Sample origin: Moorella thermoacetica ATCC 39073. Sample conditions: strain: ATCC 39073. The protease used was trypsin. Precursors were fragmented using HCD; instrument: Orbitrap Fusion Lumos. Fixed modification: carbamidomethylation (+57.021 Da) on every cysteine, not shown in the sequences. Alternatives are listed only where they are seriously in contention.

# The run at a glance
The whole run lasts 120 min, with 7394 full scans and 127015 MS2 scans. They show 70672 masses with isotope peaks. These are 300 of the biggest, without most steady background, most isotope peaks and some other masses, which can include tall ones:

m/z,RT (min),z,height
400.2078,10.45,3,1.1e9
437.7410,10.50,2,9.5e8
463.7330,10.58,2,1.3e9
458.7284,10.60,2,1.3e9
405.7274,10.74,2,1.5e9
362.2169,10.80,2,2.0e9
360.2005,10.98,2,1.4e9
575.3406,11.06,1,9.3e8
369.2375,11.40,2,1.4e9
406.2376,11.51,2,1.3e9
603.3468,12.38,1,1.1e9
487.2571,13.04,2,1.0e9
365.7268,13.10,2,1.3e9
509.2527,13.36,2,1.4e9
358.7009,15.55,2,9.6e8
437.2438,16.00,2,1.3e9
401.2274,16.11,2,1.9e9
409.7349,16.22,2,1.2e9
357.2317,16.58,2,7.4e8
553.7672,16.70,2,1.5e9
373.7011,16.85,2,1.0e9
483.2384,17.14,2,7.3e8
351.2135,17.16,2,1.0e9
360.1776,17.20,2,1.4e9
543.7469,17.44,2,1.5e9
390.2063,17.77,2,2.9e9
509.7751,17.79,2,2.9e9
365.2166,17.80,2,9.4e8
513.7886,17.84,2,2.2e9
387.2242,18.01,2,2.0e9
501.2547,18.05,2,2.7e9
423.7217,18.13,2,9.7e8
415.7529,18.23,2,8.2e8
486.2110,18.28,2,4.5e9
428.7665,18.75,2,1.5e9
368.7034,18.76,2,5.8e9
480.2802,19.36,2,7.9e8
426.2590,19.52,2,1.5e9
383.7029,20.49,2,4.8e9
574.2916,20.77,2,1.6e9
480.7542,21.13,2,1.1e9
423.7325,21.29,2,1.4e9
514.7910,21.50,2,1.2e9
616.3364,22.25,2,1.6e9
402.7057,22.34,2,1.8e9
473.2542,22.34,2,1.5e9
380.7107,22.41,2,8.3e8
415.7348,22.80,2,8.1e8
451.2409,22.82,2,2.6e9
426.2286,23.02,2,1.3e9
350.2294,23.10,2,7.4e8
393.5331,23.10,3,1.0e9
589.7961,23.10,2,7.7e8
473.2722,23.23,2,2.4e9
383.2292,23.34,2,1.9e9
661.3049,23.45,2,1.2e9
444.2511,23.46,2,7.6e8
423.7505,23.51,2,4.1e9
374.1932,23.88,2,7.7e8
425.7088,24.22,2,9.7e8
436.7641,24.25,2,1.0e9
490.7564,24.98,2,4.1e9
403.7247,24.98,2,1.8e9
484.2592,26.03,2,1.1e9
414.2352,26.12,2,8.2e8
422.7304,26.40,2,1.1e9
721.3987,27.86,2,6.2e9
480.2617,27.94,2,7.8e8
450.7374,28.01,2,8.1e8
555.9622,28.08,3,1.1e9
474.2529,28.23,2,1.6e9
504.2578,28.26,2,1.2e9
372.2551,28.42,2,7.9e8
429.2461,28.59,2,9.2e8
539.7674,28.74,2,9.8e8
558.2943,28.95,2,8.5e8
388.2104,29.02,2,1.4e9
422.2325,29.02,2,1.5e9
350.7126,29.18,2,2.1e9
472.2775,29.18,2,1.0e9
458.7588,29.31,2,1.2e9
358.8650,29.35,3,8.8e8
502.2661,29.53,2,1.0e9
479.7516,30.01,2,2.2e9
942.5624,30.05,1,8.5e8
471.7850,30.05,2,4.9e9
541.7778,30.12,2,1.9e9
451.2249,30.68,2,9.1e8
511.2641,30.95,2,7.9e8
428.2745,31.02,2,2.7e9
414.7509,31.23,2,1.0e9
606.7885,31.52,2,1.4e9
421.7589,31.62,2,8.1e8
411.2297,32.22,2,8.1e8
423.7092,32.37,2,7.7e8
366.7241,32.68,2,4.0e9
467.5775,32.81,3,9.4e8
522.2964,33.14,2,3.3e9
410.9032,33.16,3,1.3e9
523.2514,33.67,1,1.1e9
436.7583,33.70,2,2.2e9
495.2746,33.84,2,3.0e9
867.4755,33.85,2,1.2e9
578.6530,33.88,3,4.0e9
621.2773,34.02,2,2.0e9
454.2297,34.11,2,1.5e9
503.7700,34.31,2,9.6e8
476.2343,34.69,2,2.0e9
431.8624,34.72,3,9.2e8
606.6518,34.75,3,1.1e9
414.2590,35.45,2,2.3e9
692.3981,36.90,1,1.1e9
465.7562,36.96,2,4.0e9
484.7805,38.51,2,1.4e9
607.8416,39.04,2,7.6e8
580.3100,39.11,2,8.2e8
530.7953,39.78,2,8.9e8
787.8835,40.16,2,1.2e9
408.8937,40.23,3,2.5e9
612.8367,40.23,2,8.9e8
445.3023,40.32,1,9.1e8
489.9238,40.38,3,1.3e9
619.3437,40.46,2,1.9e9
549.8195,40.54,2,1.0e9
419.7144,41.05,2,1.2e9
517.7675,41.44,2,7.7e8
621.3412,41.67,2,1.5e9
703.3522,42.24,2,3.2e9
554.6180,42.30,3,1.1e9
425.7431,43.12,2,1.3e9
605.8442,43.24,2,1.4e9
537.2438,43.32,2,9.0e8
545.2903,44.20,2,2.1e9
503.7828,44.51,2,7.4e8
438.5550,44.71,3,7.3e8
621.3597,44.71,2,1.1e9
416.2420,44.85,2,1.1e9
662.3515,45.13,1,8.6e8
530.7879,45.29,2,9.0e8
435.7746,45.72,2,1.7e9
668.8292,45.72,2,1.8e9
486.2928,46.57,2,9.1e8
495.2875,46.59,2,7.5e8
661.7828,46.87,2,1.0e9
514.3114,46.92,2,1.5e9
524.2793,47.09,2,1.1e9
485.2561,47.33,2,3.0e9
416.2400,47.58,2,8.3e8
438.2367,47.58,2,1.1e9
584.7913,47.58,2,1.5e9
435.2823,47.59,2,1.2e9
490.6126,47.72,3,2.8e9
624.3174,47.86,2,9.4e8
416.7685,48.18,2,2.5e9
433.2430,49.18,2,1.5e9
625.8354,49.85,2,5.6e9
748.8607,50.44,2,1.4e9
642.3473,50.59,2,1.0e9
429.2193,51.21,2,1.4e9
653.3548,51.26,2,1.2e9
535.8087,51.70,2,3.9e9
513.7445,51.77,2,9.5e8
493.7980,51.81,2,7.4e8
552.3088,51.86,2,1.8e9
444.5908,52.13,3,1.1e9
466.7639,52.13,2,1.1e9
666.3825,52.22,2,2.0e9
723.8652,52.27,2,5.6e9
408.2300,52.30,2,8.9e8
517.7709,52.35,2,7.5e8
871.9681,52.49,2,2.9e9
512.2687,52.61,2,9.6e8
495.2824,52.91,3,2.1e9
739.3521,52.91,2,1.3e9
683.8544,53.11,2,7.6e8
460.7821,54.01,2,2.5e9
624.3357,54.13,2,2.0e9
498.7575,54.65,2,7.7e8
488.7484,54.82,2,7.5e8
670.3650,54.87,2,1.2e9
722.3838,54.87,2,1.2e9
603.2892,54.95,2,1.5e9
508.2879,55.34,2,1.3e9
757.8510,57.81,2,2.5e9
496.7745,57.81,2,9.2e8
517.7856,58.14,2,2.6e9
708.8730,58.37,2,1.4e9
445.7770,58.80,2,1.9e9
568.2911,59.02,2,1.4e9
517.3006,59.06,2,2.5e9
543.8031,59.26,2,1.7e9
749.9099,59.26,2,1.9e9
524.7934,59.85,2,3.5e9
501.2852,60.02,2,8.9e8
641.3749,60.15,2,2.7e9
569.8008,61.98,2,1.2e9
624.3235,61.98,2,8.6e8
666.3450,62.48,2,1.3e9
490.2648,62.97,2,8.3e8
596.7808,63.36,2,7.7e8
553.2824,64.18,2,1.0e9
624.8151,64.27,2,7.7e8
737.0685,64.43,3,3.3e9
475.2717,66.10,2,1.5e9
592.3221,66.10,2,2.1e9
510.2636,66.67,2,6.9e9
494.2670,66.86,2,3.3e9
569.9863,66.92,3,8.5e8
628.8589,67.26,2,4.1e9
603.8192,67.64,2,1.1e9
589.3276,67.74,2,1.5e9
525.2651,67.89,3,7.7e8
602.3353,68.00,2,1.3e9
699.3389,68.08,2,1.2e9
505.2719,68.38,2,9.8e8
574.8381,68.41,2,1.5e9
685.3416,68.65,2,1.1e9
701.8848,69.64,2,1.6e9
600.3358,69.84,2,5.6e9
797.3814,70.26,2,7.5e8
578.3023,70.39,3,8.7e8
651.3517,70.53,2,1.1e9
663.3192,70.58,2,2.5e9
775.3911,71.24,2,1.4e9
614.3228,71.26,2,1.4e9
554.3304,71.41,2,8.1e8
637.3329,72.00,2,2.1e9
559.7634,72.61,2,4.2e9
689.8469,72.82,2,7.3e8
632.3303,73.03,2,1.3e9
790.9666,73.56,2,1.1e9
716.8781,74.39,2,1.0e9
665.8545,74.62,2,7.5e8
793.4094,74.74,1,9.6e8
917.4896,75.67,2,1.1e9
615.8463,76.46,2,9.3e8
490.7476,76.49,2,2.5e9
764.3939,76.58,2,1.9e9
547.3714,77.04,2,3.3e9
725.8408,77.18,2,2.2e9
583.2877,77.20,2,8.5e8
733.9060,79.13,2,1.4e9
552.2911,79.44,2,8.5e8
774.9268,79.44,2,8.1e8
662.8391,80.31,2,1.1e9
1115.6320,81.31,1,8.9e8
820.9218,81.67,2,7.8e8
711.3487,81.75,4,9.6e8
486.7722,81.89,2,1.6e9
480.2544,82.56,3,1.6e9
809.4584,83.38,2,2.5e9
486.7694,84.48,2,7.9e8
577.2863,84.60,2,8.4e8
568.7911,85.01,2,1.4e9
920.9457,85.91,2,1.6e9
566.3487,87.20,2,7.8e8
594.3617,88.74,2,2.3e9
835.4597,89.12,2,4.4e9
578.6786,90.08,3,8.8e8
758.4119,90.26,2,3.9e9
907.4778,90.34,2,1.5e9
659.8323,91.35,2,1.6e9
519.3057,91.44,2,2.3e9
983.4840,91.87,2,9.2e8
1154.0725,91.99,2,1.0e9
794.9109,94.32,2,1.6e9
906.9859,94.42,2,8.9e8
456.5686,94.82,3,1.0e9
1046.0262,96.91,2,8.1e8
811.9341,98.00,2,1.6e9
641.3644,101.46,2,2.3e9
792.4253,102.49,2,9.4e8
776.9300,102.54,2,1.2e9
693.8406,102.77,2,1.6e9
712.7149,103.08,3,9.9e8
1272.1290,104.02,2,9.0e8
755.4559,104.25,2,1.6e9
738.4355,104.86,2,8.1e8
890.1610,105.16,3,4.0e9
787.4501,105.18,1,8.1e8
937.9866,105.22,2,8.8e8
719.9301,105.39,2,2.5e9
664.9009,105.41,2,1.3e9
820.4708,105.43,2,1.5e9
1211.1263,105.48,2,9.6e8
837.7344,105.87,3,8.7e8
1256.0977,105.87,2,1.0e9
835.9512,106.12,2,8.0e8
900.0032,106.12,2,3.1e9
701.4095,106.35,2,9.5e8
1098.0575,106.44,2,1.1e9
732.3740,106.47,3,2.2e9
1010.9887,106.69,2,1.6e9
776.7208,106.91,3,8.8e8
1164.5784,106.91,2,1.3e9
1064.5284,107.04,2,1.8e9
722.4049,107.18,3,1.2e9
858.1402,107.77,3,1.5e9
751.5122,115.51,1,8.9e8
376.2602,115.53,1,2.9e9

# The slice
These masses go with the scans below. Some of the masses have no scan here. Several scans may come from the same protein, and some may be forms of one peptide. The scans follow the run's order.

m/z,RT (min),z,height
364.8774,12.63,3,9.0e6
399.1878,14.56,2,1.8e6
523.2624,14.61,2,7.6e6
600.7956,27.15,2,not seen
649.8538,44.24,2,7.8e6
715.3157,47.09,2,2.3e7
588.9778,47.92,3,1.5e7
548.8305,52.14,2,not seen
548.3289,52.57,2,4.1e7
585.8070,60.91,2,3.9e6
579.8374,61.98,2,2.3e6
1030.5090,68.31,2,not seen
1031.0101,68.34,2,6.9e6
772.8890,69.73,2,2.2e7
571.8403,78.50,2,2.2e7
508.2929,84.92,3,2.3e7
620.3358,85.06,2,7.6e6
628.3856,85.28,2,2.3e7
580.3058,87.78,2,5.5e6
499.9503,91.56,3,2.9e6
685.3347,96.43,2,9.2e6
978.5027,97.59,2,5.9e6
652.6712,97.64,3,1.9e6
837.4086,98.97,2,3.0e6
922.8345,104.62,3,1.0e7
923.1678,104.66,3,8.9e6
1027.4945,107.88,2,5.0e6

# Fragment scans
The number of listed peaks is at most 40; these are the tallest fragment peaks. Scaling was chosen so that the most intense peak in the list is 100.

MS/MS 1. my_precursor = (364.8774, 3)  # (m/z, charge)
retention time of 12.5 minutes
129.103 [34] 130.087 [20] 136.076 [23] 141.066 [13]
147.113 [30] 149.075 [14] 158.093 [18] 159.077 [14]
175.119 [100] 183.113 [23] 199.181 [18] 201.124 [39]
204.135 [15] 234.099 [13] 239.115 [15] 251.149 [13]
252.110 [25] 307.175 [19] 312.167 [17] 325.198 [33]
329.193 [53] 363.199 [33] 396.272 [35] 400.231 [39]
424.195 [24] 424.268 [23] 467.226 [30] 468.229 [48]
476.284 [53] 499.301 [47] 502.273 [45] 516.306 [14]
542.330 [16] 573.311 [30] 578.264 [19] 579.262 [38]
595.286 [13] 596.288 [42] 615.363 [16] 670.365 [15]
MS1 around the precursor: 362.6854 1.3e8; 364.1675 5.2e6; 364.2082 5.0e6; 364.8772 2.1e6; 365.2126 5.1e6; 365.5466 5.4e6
Explained peaks: 129.103 is y1-H2O | 130.087 is y1-NH3 | 147.113 is y1 | 239.115 is b2 | 424.195 is b4
Ranking:
1. THGQPIQAIK | low
From: CoA enzyme activase (Moth_1149, Q2RJC6), if the peptide is right

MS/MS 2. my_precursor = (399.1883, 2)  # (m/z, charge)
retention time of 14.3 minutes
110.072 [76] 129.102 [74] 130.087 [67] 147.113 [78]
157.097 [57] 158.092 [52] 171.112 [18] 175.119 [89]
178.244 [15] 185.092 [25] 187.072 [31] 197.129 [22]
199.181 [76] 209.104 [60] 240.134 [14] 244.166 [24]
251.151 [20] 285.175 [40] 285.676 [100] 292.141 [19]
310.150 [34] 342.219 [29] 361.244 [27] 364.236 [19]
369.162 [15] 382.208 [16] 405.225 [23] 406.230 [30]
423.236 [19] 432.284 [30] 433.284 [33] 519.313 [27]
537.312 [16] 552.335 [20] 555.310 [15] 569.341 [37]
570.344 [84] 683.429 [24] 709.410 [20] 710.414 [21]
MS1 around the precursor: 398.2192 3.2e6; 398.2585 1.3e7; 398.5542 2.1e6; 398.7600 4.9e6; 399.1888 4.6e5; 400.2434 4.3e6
Explained peaks: none made
Ranking: not identified

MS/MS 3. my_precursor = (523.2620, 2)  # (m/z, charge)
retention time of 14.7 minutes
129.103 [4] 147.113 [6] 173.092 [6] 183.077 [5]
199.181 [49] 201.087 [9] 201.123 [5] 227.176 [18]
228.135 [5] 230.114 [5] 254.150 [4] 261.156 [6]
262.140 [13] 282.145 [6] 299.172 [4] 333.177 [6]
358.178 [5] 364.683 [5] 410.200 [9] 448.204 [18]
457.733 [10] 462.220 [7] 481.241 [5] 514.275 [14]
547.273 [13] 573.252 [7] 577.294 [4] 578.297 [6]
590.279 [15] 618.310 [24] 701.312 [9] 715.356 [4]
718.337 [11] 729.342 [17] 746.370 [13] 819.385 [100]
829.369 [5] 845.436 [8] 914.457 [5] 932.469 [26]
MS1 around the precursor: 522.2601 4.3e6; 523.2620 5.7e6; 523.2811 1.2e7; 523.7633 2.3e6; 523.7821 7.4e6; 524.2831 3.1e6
Explained peaks: 129.103 is y1-H2O | 147.113 is y1 | 173.092 is a2 | 183.077 is b2-H2O | 201.087 is b2 | 228.135 is int. AVG | 262.140 is y2 | 282.145 is b3-H2O | 299.172 is int. AVQ | 364.683 is y7-H2O^2+ | 410.200 is b4-H2O | 448.204 is y4 | 481.241 is b5-H2O | 547.273 is y5 | 618.310 is y6 | 729.342 is y7-NH3 | 746.370 is y7 | 845.436 is y8
Ranking:
1. EAVQAVGEDK | very high
From: Glycosyltransferase subfamily 4-like N-terminal domain-containing protein (Moth_0664, Q2RKP9)
Probably co-isolated: ILTQQEADK (2+), giving 227.176 is b2 | 333.177 is y3 | 462.220 is y4 | 590.279 is y5 | 718.337 is y6 | 819.385 is y7 | 932.469 is y8

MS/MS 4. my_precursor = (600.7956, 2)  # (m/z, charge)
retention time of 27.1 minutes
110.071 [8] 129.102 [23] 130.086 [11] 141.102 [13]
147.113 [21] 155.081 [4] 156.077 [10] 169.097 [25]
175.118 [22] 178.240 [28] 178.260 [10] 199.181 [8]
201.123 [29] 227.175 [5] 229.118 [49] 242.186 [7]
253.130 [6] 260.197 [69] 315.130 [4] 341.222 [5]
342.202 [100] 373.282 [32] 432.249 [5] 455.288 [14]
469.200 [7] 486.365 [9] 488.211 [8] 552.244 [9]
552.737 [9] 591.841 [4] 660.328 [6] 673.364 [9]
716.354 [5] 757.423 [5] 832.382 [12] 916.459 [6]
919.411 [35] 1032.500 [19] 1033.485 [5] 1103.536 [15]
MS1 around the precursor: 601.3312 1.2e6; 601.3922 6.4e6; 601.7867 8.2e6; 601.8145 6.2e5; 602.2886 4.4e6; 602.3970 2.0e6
Explained peaks: 141.102 is a2 | 169.097 is b2 | 175.118 is y1 | 660.328 is y5 | 832.382 is y7 | 919.411 is y8 | 1032.500 is y9 | 1103.536 is y10
Ranking:
1. PAISGDEENIR | very high
From: Glycosyltransferase subfamily 4-like N-terminal domain-containing protein (Moth_0664, Q2RKP9)

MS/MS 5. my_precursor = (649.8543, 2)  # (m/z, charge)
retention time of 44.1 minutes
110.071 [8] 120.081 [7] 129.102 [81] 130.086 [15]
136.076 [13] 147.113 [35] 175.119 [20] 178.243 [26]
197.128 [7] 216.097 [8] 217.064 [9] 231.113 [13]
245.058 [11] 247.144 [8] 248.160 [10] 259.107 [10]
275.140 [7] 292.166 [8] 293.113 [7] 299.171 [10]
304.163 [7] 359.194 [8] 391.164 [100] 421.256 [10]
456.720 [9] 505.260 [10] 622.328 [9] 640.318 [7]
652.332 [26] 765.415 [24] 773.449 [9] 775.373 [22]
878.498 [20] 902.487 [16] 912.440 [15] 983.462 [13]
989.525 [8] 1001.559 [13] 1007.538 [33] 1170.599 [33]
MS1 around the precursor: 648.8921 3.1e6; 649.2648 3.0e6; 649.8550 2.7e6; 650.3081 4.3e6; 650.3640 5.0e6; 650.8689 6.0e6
Explained peaks: 120.081 is imm. F | 129.102 is y1-H2O | 130.086 is y1-NH3 | 136.076 is imm. Y | 147.113 is y1 | 248.160 is y2 | 275.140 is b2-NH3 | 292.166 is b2 | 359.194 is y3-NH3 | 505.260 is y4 | 652.332 is y5 | 765.415 is y6 | 878.498 is y7 | 989.525 is y8-H2O | 1007.538 is y8 | 1170.599 is y9
Ranking:
1. KYEIIFEQTK | very high
From: Glycosyltransferase subfamily 4-like N-terminal domain-containing protein (Moth_0664, Q2RKP9)

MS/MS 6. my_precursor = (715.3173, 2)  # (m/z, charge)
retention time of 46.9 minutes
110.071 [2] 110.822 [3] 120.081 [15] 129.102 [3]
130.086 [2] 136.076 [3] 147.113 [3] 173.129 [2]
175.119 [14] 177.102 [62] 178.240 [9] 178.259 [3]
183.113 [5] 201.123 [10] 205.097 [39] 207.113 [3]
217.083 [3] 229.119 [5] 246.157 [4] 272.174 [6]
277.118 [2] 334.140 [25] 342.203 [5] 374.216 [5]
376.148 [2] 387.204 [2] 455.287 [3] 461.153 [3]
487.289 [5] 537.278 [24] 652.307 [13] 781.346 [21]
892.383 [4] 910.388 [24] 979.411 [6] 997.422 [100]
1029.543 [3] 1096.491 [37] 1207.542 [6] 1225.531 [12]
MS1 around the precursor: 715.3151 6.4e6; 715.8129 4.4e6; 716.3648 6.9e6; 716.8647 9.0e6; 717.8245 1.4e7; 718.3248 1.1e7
Explained peaks: 120.081 is imm. F | 136.076 is imm. Y | 175.119 is y1 | 177.102 is a2 | 201.123 is int. EV-CO | 205.097 is b2 | 217.083 is int. SE | 229.119 is int. EV | 246.157 is y2 | 277.118 is int. FE | 334.140 is b3 | 374.216 is y3 | 461.153 is int. SEED | 537.278 is y4 | 652.307 is y5 | 781.346 is y6 | 892.383 is y7-H2O | 910.388 is y7 | 979.411 is y8-H2O | 997.422 is y8 | 1096.491 is y9 | 1225.531 is y10
Ranking:
1. GFEVSEEDYQAR | very high
From: CoA enzyme activase (Moth_1149, Q2RJC6)

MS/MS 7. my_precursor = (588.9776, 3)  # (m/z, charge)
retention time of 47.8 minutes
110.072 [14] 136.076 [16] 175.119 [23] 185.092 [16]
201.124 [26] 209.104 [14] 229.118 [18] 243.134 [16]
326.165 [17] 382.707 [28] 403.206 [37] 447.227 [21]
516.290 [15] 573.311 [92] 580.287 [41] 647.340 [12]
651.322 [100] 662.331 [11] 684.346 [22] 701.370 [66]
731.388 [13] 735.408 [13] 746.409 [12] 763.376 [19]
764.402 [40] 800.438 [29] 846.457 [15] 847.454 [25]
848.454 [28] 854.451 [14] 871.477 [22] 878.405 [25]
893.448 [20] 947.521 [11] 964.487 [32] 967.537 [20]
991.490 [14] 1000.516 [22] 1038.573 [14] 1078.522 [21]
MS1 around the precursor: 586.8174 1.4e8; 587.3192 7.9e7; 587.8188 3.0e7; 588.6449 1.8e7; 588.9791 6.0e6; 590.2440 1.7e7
Explained peaks: none made
Ranking: none found
Several fragments fit a peptide of similar m/z: HVTGNAAIEAVQGIGNGR (3+), giving 175.119 is y1 | 403.206 is y4 | 516.290 is y5 | 573.311 is y6 | 580.287 is b6 | 651.322 is b7 | 701.370 is y7 | 764.402 is b8 | 800.438 is y8 | 871.477 is y9 | 893.448 is b9 | 964.487 is b10 | 1000.516 is y10

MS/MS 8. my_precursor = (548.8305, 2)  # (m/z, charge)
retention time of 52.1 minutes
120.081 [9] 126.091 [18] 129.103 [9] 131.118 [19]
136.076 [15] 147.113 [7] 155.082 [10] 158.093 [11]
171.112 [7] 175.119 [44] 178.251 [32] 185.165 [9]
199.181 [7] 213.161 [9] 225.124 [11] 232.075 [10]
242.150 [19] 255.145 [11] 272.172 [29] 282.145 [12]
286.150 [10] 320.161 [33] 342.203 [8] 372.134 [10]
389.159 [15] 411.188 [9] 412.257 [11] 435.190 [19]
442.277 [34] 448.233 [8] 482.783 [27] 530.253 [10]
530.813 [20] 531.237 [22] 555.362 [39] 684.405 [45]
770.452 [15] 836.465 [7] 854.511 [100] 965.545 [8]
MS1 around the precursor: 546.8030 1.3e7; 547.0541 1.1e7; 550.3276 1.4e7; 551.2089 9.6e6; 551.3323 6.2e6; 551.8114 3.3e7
Explained peaks: none made
Ranking: no reliable match

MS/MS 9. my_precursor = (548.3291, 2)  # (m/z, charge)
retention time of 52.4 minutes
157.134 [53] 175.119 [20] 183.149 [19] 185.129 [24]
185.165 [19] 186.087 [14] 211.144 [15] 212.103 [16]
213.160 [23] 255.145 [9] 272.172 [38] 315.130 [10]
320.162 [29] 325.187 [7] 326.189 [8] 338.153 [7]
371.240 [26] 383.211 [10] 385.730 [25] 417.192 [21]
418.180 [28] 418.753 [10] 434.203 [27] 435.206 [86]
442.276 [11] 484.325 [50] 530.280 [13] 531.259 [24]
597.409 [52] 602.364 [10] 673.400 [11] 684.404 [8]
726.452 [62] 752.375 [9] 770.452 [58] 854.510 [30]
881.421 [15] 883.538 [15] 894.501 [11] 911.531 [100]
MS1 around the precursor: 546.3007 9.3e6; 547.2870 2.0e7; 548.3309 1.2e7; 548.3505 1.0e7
Explained peaks: 157.134 is a2 | 175.119 is y1 | 185.129 is b2 | 186.087 is int. GQ | 255.145 is y2-NH3 | 272.172 is y2 | 315.130 is int. GQE | 371.240 is y3 | 418.753 is y7-H2O^2+ | 484.325 is y4 | 597.409 is y5 | 726.452 is y6 | 854.510 is y7 | 894.501 is y8-NH3 | 911.531 is y8
Ranking:
1. ALGQEIIVPR | very high
From: CoA enzyme activase (Moth_1149, Q2RJC6)
Probably co-isolated: VILPAASVVAR (2+), giving 213.160 is b2 | 602.364 is y6 | 673.400 is y7 | 770.452 is y8 | 883.538 is y9

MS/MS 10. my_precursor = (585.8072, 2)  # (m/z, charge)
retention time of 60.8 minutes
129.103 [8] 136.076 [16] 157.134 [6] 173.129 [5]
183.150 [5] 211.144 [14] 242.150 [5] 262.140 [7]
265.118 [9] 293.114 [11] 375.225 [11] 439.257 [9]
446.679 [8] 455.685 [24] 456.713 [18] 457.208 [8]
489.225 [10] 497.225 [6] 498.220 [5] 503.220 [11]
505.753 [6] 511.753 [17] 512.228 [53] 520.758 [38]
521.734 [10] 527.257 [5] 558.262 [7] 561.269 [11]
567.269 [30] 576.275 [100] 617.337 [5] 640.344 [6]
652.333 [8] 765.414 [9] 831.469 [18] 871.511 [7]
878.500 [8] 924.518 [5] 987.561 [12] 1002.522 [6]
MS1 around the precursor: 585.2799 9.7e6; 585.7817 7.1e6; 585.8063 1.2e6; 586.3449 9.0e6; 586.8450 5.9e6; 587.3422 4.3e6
Against scan 5, this peptide measures about 128.09 Da lighter. The peaks in common include that scan's y5, y6 and y7.
Explained peaks: 129.103 is y1-H2O | 136.076 is imm. Y | 265.118 is a2 | 293.114 is b2 | 652.333 is y5 | 765.414 is y6 | 878.500 is y7
Ranking:
1. YEIIFEQTK | high
From: Glycosyltransferase subfamily 4-like N-terminal domain-containing protein (Moth_0664, Q2RKP9)
Probably co-isolated: ALGVTINLNTR (2+), giving 242.150 is b3 | 617.337 is y5 | 831.469 is y7 | 987.561 is y9

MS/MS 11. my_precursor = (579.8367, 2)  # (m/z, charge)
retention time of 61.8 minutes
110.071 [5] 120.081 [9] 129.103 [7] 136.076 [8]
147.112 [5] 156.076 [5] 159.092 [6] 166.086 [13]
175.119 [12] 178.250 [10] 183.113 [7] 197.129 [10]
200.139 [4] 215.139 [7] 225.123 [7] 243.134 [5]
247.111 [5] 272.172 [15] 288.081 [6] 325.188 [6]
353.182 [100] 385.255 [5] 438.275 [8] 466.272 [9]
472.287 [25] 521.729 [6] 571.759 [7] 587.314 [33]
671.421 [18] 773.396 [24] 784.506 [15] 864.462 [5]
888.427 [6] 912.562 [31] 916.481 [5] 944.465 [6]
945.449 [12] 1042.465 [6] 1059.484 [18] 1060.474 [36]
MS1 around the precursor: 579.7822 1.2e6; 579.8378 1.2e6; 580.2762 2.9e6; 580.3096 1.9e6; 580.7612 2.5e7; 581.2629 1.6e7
Explained peaks: 175.119 is y1 | 183.113 is b2-CH4SO | 247.111 is b2 | 671.421 is y7 | 784.506 is y8 | 912.562 is y10
Ranking:
1. VM(ox)GALGAALLAR | high
From: CoA enzyme activase (Moth_1149, Q2RJC6)

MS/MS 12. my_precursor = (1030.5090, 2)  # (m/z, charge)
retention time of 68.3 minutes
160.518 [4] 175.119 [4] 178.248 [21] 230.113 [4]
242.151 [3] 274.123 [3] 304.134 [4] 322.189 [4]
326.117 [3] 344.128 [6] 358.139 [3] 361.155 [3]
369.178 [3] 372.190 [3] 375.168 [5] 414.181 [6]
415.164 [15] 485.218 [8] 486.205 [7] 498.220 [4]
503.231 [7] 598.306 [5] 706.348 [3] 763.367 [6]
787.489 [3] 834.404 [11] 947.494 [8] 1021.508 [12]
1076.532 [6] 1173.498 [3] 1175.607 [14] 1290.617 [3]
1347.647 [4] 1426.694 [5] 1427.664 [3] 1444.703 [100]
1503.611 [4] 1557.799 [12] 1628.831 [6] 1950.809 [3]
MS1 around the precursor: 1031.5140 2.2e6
Explained peaks: 175.119 is y1 | 230.113 is b2 | 242.151 is int. IAG | 274.123 is int. MAA | 304.134 is int. TMA | 344.128 is b3-NH3 | 361.155 is b3 | 369.178 is int. PGDV | 375.168 is int. TMAA | 414.181 is b4-H2O | 415.164 is b4-NH3 | 485.218 is b5-H2O | 486.205 is b5-NH3 | 498.220 is int. PGDVE | 503.231 is b5 | 598.306 is b6-H2O | 706.348 is y8 | 763.367 is y9 | 834.404 is y10 | 947.494 is y11 | 1021.508 is precursor-H2O^2+ | 1076.532 is y12 | 1175.607 is y13 | 1290.617 is y14 | 1347.647 is y15 | 1426.694 is y16-H2O | 1427.664 is y16-NH3 | 1444.703 is y16 | 1557.799 is y17 | 1628.831 is y18
Ranking:
1. QTMAALPGDVEIAGAGTTGSGR | very high
From: CoA enzyme activase (Moth_1149, Q2RJC6)

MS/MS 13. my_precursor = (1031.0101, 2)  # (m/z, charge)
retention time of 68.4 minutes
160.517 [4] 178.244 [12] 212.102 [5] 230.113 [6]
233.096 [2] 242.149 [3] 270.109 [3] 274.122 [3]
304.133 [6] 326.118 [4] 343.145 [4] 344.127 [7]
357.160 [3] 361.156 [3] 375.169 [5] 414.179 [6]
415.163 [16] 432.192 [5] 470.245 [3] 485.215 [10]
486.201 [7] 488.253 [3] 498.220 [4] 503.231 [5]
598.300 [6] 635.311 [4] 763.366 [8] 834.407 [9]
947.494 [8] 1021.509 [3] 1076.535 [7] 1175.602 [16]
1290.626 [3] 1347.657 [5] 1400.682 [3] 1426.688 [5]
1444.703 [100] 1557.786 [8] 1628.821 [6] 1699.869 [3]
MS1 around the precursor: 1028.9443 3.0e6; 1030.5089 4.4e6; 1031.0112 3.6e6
Explained peaks: 212.102 is b2-H2O | 230.113 is b2 | 233.096 is int. TM | 242.149 is int. IAG | 270.109 is int. PGD | 274.122 is int. MAA | 304.133 is int. TMA | 343.145 is b3-H2O | 344.127 is b3-NH3 | 361.156 is b3 | 375.169 is int. TMAA | 414.179 is b4-H2O | 415.163 is b4-NH3 | 432.192 is b4 | 485.215 is b5-H2O | 486.201 is b5-NH3 | 498.220 is int. PGDVE | 503.231 is b5 | 598.300 is b6-H2O | 635.311 is y7 | 763.366 is y9 | 834.407 is y10 | 947.494 is y11 | 1021.509 is precursor-H2O^2+ | 1076.535 is y12 | 1175.602 is y13 | 1290.626 is y14 | 1347.657 is y15 | 1426.688 is y16-H2O | 1444.703 is y16 | 1557.786 is y17 | 1628.821 is y18 | 1699.869 is y19
Ranking:
1. QTMAALPGDVEIAGAGTTGSGR at M+1 | very high
From: CoA enzyme activase (Moth_1149, Q2RJC6)

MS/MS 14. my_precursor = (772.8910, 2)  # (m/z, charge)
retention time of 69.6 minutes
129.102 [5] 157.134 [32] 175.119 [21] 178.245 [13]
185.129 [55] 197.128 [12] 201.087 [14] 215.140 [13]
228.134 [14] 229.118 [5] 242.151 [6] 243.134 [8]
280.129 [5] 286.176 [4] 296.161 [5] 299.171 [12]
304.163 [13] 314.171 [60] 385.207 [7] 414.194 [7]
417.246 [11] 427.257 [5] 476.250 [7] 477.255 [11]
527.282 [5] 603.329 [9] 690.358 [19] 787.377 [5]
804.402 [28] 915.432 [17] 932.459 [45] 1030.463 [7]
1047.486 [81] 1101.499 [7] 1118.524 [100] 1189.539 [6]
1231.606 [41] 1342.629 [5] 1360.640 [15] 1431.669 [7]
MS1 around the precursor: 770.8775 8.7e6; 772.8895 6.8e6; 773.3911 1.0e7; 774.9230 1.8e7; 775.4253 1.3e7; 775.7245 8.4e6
Explained peaks: 157.134 is a2 | 175.119 is y1 | 185.129 is b2 | 201.087 is int. AE | 215.140 is int. EL-CO | 243.134 is int. EL | 286.176 is a3 | 296.161 is b3-H2O | 304.163 is y2 | 314.171 is b3 | 385.207 is int. AELA | 417.246 is y3 | 427.257 is b4 | 603.329 is y4 | 690.358 is y5 | 787.377 is y6-NH3 | 804.402 is y6 | 915.432 is y7-NH3 | 932.459 is y7 | 1030.463 is y8-NH3 | 1047.486 is y8 | 1101.499 is y9-NH3 | 1118.524 is y9 | 1231.606 is y10 | 1342.629 is y11-H2O | 1360.640 is y11
Ranking:
1. LAELADQNSWIER | very high
From: Glycosyltransferase subfamily 4-like N-terminal domain-containing protein (Moth_0664, Q2RKP9)

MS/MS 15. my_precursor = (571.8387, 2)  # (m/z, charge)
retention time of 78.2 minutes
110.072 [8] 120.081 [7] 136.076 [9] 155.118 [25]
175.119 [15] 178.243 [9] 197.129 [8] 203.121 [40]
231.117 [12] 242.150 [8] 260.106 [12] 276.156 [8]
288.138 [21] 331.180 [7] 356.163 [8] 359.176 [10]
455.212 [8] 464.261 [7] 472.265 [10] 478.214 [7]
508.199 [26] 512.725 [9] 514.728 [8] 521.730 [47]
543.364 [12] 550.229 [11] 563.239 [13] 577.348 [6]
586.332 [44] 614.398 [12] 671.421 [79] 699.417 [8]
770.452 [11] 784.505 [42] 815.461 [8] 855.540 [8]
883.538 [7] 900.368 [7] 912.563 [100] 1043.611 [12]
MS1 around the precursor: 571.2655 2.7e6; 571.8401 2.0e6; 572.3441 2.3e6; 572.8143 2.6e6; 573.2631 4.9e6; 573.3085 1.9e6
Compared with scan 11, this peptide measures about 16.00 Da lighter. The peaks in common include scan 11's y1, y7, y8 and y10. Moved by the same mass: that scan's b2 to 231.117.
Explained peaks: 175.119 is y1 | 203.121 is a2 | 231.117 is b2 | 242.150 is int. GAL | 260.106 is int. MGA | 288.138 is b3 | 331.180 is a4 | 359.176 is b4 | 472.265 is b5 | 543.364 is y5 | 614.398 is y6 | 671.421 is y7 | 784.505 is y8 | 855.540 is y9 | 912.563 is y10 | 1043.611 is y11
Ranking:
1. VMGALGAALLAR | very high
From: CoA enzyme activase (Moth_1149, Q2RJC6)
Probably co-isolated: EMLAIPGLGSR (2+), giving 586.332 is y6 | 699.417 is y7 | 770.452 is y8 | 883.538 is y9

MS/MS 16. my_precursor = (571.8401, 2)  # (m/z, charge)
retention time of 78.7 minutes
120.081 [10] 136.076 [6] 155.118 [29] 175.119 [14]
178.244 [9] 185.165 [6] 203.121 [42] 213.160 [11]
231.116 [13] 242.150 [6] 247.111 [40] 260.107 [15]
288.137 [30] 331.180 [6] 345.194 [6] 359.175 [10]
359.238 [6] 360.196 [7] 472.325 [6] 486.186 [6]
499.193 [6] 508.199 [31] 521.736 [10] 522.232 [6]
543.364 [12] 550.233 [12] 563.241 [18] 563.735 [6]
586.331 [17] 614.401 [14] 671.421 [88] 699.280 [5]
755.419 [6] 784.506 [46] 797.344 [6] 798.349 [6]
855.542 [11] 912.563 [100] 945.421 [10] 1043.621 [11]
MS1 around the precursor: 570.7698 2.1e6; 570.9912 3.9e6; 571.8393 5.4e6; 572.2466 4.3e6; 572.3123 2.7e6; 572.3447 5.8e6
Same precursor as scan 15. The peaks in common include that scan's b4, y1, y5, y6, y7, y8, y9 and y10.
Explained peaks: 175.119 is y1 | 203.121 is a2 | 231.116 is b2 | 242.150 is int. GAL | 260.107 is int. MGA | 288.137 is b3 | 331.180 is a4 | 359.175 is b4 | 359.238 is y3 | 472.325 is y4 | 543.364 is y5 | 614.401 is y6 | 671.421 is y7 | 784.506 is y8 | 855.542 is y9 | 912.563 is y10
Ranking:
1. VMGALGAALLAR | very high
From: CoA enzyme activase (Moth_1149, Q2RJC6)

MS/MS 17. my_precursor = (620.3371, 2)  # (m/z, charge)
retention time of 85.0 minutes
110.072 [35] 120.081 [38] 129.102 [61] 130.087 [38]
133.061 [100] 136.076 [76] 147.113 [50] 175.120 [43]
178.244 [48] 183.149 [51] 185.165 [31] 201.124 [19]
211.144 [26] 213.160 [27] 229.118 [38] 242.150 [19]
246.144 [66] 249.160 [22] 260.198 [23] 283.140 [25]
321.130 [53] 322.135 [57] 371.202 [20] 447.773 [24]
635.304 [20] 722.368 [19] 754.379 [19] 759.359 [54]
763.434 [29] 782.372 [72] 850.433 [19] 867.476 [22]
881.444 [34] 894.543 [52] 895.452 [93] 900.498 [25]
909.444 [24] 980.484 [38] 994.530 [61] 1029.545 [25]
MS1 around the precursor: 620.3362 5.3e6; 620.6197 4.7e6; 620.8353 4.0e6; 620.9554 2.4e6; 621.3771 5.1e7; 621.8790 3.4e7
Explained peaks: 110.072 is imm. H | 120.081 is imm. F | 129.102 is y1-H2O | 130.087 is y1-NH3 | 147.113 is y1 | 183.149 is a2 | 211.144 is b2 | 260.198 is y2 | 763.434 is y7 | 900.498 is y8 | 909.444 is b8 | 980.484 is b9 | 1029.545 is y9
Ranking:
1. PIEHFGDLALK | high
From: CoA enzyme activase (Moth_1149, Q2RJC6)

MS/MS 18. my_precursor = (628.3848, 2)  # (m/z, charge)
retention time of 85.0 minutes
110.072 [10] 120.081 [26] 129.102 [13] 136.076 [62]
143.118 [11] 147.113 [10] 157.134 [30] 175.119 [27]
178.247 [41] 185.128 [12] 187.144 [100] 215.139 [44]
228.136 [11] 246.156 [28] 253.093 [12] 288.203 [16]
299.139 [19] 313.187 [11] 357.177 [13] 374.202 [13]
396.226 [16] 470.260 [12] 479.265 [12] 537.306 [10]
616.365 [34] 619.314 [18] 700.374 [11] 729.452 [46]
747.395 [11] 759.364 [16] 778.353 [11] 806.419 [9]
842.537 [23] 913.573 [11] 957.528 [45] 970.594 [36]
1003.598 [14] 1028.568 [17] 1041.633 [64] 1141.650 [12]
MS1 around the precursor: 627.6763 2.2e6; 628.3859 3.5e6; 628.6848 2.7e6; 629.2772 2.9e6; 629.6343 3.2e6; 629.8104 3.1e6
Explained peaks: 129.102 is y1-H2O | 147.113 is y1 | 157.134 is int. LA-CO | 185.128 is int. LA | 187.144 is a2 | 215.139 is b2 | 313.187 is int. LAGA | 357.177 is int. IGAD | 396.226 is b5-H2O | 616.365 is y6 | 729.452 is y7 | 842.537 is y8 | 913.573 is y9 | 970.594 is y10 | 1041.633 is y11
Ranking:
1. TLAGAIIGADIIK | very high
From: CoA enzyme activase (Moth_1149, Q2RJC6)

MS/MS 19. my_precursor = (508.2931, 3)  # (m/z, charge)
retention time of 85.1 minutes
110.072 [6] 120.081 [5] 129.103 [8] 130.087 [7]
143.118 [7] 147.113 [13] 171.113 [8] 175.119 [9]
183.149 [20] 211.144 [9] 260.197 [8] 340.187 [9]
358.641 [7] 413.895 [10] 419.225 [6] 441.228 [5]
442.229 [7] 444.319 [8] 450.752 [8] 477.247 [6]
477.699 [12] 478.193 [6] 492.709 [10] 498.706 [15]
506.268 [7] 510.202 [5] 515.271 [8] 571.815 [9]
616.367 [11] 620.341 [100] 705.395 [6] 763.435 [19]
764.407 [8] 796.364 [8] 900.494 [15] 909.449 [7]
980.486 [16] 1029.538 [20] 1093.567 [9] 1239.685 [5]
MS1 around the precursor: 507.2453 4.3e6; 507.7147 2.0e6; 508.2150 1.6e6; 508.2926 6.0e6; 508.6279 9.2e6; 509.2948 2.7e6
Relative to scan 17, this peptide measures about 283.20 Da heavier. Shared peaks include scan 17's y1, y2, y7, y8 and y9.
Explained peaks: 110.072 is imm. H | 120.081 is imm. F | 129.103 is y1-H2O | 130.087 is y1-NH3 | 143.118 is a2 | 147.113 is y1 | 171.113 is b2 | 183.149 is int. IP-CO | 211.144 is int. IP | 260.197 is y2 | 340.187 is int. PIE | 413.895 is y11^3+ | 444.319 is y4 | 450.752 is y8^2+ | 477.247 is int. PIEH | 506.268 is y9-H2O^2+ | 515.271 is y9^2+ | 571.815 is y10^2+ | 616.367 is y6 | 620.341 is y11^2+ | 705.395 is y13^2+ | 763.435 is y7 | 900.494 is y8 | 1029.538 is y9 | 1239.685 is y11
Ranking:
1. LGIPIEHFGDLALK | very high
From: CoA enzyme activase (Moth_1149, Q2RJC6)

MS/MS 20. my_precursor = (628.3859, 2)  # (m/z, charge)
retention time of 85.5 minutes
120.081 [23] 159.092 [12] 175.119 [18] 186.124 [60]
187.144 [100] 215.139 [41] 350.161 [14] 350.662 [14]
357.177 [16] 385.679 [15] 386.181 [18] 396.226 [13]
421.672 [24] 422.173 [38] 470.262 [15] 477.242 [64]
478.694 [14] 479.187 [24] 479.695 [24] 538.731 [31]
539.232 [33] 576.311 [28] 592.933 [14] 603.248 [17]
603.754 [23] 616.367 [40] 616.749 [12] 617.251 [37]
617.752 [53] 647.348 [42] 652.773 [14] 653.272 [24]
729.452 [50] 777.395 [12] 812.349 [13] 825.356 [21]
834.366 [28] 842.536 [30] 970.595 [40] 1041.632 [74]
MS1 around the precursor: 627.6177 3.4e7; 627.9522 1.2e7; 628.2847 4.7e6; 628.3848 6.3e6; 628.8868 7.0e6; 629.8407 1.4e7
Same precursor as scan 18. Recurring here: that scan's b2, y6, y7, y8, y10 and y11.
Explained peaks: 187.144 is a2 | 215.139 is b2 | 357.177 is int. IGAD | 396.226 is b5-H2O | 616.367 is y6 | 729.452 is y7 | 842.536 is y8 | 970.595 is y10 | 1041.632 is y11
Ranking:
1. TLAGAIIGADIIK | high
From: CoA enzyme activase (Moth_1149, Q2RJC6)

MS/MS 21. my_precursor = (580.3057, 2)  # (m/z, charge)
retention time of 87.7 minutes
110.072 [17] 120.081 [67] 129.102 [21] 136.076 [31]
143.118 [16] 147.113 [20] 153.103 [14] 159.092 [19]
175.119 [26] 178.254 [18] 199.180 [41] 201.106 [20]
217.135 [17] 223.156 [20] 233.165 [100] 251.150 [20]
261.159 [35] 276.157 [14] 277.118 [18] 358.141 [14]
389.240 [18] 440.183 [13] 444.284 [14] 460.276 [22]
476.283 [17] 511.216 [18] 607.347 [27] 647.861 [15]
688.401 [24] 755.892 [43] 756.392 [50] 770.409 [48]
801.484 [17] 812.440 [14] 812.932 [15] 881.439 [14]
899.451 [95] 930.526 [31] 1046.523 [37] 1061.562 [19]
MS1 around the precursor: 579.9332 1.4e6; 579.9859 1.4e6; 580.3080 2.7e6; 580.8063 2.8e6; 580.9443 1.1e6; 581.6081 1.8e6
Explained peaks: 120.081 is imm. F | 129.102 is y1-H2O | 136.076 is imm. Y | 147.113 is y1 | 233.165 is a2 | 261.159 is b2 | 276.157 is y2 | 277.118 is int. FE | 389.240 is y3 | 440.183 is int. FEY | 460.276 is y4 | 511.216 is int. EYFA | 607.347 is y5 | 770.409 is y6 | 881.439 is y7-H2O | 899.451 is y7 | 1046.523 is y8
Ranking:
1. LFEYFALEK | very high
From: Glycosyltransferase subfamily 4-like N-terminal domain-containing protein (Moth_0664, Q2RKP9)

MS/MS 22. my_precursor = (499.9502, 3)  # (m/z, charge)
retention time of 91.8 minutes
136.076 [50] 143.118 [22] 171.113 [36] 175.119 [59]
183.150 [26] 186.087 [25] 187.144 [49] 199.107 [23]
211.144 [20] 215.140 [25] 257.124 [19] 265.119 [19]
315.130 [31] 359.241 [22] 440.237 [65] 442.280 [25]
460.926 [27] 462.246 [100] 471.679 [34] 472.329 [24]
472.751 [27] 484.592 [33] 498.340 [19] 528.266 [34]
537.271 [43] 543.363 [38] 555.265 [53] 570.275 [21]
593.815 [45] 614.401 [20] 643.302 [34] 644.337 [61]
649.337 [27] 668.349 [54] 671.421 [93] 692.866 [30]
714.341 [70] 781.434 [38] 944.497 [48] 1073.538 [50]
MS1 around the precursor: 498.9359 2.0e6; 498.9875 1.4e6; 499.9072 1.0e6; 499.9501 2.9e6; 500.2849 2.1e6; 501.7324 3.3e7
Relative to scan 16, this peptide measures about 355.16 Da heavier. Shared peaks include scan 16's y1, y3, y4, y5, y6 and y7. Moved by the same mass: that scan's b3 to 643.302 (b6 here), b4 to 714.341 (b7 here).
Explained peaks: 175.119 is y1 | 359.241 is y3 | 472.329 is y4 | 543.363 is y5 | 614.401 is y6 | 643.302 is b6 | 671.421 is y7 | 714.341 is b7
Ranking:
1. HFAVMGALGAALLAR | very high
From: CoA enzyme activase (Moth_1149, Q2RJC6)

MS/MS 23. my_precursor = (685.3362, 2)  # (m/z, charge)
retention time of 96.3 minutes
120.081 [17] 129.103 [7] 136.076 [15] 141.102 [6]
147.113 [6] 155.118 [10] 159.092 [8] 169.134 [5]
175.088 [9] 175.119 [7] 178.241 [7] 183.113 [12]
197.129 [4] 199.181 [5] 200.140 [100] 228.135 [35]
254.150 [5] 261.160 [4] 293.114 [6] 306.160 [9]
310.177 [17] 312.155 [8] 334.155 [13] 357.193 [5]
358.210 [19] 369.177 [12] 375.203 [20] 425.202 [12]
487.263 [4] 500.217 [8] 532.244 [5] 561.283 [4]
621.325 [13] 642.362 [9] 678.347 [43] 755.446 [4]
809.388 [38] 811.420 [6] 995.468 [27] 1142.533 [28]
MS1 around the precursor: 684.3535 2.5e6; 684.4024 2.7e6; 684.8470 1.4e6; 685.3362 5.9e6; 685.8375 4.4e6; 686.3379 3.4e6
Explained peaks: 120.081 is imm. F | 129.103 is y1-H2O | 136.076 is imm. Y | 147.113 is y1 | 159.092 is imm. W | 169.134 is int. PV-CO | 197.129 is int. PV | 200.140 is a2 | 228.135 is b2 | 254.150 is int. GPV | 261.160 is int. IF | 306.160 is int. FW-CO | 310.177 is y2 | 312.155 is int. PVD | 334.155 is int. FW | 357.193 is b3-H2O | 369.177 is int. GPVD | 375.203 is b3 | 425.202 is y3 | 561.283 is b4 | 621.325 is y5 | 678.347 is y6 | 809.388 is y7 | 995.468 is y8 | 1142.533 is y9
Ranking:
1. NIFWMGPVDYK | very high
From: Glycosyltransferase subfamily 4-like N-terminal domain-containing protein (Moth_0664, Q2RKP9)

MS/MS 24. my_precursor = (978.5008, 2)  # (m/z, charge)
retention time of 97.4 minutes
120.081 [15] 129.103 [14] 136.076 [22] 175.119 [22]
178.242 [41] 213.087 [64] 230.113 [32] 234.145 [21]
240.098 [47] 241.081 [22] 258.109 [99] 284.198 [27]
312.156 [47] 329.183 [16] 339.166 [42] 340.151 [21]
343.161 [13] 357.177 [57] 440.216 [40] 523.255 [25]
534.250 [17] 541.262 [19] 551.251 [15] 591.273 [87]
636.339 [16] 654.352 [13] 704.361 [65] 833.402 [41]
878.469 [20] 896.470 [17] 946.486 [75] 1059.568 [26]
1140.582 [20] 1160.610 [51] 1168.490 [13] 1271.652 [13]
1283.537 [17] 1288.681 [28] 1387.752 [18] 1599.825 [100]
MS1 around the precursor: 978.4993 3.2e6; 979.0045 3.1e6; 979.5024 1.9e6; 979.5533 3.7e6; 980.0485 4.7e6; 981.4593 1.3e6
Explained peaks: 129.103 is y1-H2O | 213.087 is int. PD | 230.113 is a2 | 234.145 is y2 | 240.098 is b2-H2O | 241.081 is b2-NH3 | 258.109 is b2 | 312.156 is int. VPD | 329.183 is a3 | 339.166 is b3-H2O | 340.151 is b3-NH3 | 343.161 is int. DVQ | 357.177 is b3 | 440.216 is int. PDVQ | 534.250 is y5 | 541.262 is int. PDVQT | 551.251 is b5-H2O | 591.273 is y6 | 704.361 is y7 | 833.402 is y8 | 946.486 is y9 | 1059.568 is y10 | 1160.610 is y11 | 1271.652 is y12-NH3 | 1288.681 is y12 | 1387.752 is y13 | 1599.825 is y15
Ranking:
1. QEVPDVQTILEIGGQDSK | very high
From: CoA enzyme activase (Moth_1149, Q2RJC6)

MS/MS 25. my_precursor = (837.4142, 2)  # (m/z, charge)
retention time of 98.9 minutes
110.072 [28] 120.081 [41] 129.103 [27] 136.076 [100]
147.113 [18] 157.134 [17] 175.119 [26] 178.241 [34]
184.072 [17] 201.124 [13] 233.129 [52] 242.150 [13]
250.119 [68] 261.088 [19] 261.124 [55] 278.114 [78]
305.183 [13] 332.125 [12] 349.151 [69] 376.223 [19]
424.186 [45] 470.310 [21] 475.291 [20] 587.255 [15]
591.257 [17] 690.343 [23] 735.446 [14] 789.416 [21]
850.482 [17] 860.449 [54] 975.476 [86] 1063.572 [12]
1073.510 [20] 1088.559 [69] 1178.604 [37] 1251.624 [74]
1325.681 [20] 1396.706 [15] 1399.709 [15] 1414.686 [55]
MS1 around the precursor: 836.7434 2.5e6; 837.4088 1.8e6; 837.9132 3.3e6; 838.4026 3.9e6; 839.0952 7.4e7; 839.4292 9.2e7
Explained peaks: 120.081 is imm. F | 129.103 is y1-H2O | 136.076 is imm. Y | 147.113 is y1 | 201.124 is y2-NH3 | 250.119 is a2 | 261.088 is b2-NH3 | 278.114 is b2 | 305.183 is y3 | 332.125 is b3-NH3 | 349.151 is b3 | 376.223 is y4 | 475.291 is y5 | 690.343 is y14-NH3^2+ | 735.446 is y7 | 850.482 is y8 | 1063.572 is y11 | 1178.604 is y12 | 1325.681 is y13 | 1396.706 is y14
Ranking:
1. NYAFN(deam)GGVDFIVASAK | very high
From: Glycosyltransferase subfamily 4-like N-terminal domain-containing protein (Moth_0664, Q2RKP9)

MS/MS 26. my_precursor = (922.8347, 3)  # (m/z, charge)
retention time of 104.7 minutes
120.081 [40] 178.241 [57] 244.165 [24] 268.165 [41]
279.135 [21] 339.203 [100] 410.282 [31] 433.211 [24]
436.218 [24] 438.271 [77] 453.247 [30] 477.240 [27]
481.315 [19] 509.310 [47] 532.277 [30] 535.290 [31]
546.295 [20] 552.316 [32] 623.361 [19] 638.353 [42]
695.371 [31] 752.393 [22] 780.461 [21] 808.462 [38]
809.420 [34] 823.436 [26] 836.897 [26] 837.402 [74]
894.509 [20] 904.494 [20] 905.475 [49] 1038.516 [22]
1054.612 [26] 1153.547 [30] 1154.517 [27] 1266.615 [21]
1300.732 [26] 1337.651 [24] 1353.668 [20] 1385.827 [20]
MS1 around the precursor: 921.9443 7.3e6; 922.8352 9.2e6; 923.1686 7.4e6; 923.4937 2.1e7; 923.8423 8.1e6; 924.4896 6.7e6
Explained peaks: 120.081 is imm. F | 244.165 is y2 | 904.494 is y9-NH3 | 1054.612 is b10 | 1300.732 is b12 | 1353.668 is y13
Ranking:
1. LAALRPEVGFVFIGPDYYGGSSLLPK | very low
From: Glycosyltransferase subfamily 4-like N-terminal domain-containing protein (Moth_0664, Q2RKP9), if the peptide is right

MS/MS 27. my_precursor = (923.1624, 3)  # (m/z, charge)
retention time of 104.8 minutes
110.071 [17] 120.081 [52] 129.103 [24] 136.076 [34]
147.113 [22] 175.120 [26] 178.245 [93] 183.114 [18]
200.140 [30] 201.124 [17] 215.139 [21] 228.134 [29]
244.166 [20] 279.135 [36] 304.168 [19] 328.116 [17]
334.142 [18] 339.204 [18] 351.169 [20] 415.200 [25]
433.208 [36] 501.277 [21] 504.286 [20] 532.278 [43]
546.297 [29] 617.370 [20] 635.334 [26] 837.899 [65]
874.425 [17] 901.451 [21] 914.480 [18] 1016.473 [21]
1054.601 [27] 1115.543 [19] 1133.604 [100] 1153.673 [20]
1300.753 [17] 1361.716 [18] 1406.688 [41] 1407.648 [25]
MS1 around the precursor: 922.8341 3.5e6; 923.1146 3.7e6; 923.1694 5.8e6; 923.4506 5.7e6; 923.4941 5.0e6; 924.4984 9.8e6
Explained peaks: 120.081 is imm. F | 129.103 is y1-H2O | 136.076 is imm. Y | 147.113 is y1 | 244.166 is y2 | 914.480 is b17-H2O^2+ | 1054.601 is b10 | 1153.673 is b11 | 1300.753 is b12
Ranking:
1. LAALRPEVGFVFIGPDYYGGSSLLPK at M+1 | low
From: Glycosyltransferase subfamily 4-like N-terminal domain-containing protein (Moth_0664, Q2RKP9), if the peptide is right

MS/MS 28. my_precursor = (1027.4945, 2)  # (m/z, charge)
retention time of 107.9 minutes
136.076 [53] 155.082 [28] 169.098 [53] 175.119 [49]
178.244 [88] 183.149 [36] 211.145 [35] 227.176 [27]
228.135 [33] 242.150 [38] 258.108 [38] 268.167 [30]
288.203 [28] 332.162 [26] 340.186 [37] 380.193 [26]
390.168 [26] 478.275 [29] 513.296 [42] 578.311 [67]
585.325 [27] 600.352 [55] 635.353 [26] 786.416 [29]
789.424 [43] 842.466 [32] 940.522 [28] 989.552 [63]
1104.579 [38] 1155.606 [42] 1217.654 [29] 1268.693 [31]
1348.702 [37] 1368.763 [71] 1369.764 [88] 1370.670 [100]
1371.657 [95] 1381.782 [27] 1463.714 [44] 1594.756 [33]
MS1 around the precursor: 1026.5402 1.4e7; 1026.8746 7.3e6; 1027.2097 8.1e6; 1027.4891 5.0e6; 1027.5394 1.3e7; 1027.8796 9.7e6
Explained peaks: none made
Ranking: not identified

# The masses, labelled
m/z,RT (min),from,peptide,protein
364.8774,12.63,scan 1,THGQPIQAIK (only a guess),"CoA enzyme activase (Q2RJC6), if the peptide is right"
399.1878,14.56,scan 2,unknown,-
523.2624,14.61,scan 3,EAVQAVGEDK,Glycosyltransferase subfamily 4-like N-terminal domain-containing protein (Q2RKP9)
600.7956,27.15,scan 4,PAISGDEENIR,Glycosyltransferase subfamily 4-like N-terminal domain-containing protein (Q2RKP9)
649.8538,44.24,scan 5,KYEIIFEQTK,Glycosyltransferase subfamily 4-like N-terminal domain-containing protein (Q2RKP9)
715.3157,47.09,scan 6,GFEVSEEDYQAR,CoA enzyme activase (Q2RJC6)
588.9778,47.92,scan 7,unknown,-
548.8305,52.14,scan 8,unknown,-
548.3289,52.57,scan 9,ALGQEIIVPR,CoA enzyme activase (Q2RJC6)
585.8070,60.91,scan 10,YEIIFEQTK,Glycosyltransferase subfamily 4-like N-terminal domain-containing protein (Q2RKP9)
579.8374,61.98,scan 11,VM(ox)GALGAALLAR,CoA enzyme activase (Q2RJC6)
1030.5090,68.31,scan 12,QTMAALPGDVEIAGAGTTGSGR,CoA enzyme activase (Q2RJC6)
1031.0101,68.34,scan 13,QTMAALPGDVEIAGAGTTGSGR at M+1,CoA enzyme activase (Q2RJC6)
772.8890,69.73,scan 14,LAELADQNSWIER,Glycosyltransferase subfamily 4-like N-terminal domain-containing protein (Q2RKP9)
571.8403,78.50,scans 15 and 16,VMGALGAALLAR,CoA enzyme activase (Q2RJC6)
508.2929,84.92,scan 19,LGIPIEHFGDLALK,CoA enzyme activase (Q2RJC6)
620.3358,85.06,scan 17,PIEHFGDLALK,CoA enzyme activase (Q2RJC6)
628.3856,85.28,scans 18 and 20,TLAGAIIGADIIK,CoA enzyme activase (Q2RJC6)
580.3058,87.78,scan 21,LFEYFALEK,Glycosyltransferase subfamily 4-like N-terminal domain-containing protein (Q2RKP9)
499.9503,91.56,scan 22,HFAVMGALGAALLAR,CoA enzyme activase (Q2RJC6)
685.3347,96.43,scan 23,NIFWMGPVDYK,Glycosyltransferase subfamily 4-like N-terminal domain-containing protein (Q2RKP9)
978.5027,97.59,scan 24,QEVPDVQTILEIGGQDSK,CoA enzyme activase (Q2RJC6)
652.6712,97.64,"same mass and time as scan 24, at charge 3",QEVPDVQTILEIGGQDSK,CoA enzyme activase (Q2RJC6)
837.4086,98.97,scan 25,NYAFN(deam)GGVDFIVASAK,Glycosyltransferase subfamily 4-like N-terminal domain-containing protein (Q2RKP9)
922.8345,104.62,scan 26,LAALRPEVGFVFIGPDYYGGSSLLPK (only a guess),"Glycosyltransferase subfamily 4-like N-terminal domain-containing protein (Q2RKP9), if the peptide is right"
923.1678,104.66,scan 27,LAALRPEVGFVFIGPDYYGGSSLLPK at M+1 (uncertain),"Glycosyltransferase subfamily 4-like N-terminal domain-containing protein (Q2RKP9), if the peptide is right"
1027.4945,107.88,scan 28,unknown,-

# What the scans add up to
- Scans 3, 4, 5, 10, 14, 21, 23 and 25: 8 peptides of Glycosyltransferase subfamily 4-like N-terminal domain-containing protein (Moth_0664, Q2RKP9). These scans cover residues 685-695, 702-717, 722-731, 815-825, 855-863, 909-921 and 924-933 of its 942 residues. Scans 26 and 27 may belong here too.
- Scans 6, 9, 11, 12, 13, 15, 16, 17, 18, 19, 20, 22 and 24: 9 peptides of CoA enzyme activase (Moth_1149, Q2RJC6). These scans cover residues 48-82, 94-111, 144-157, 234-258 and 271-282 of its 320 residues. Scan 1 may belong here too.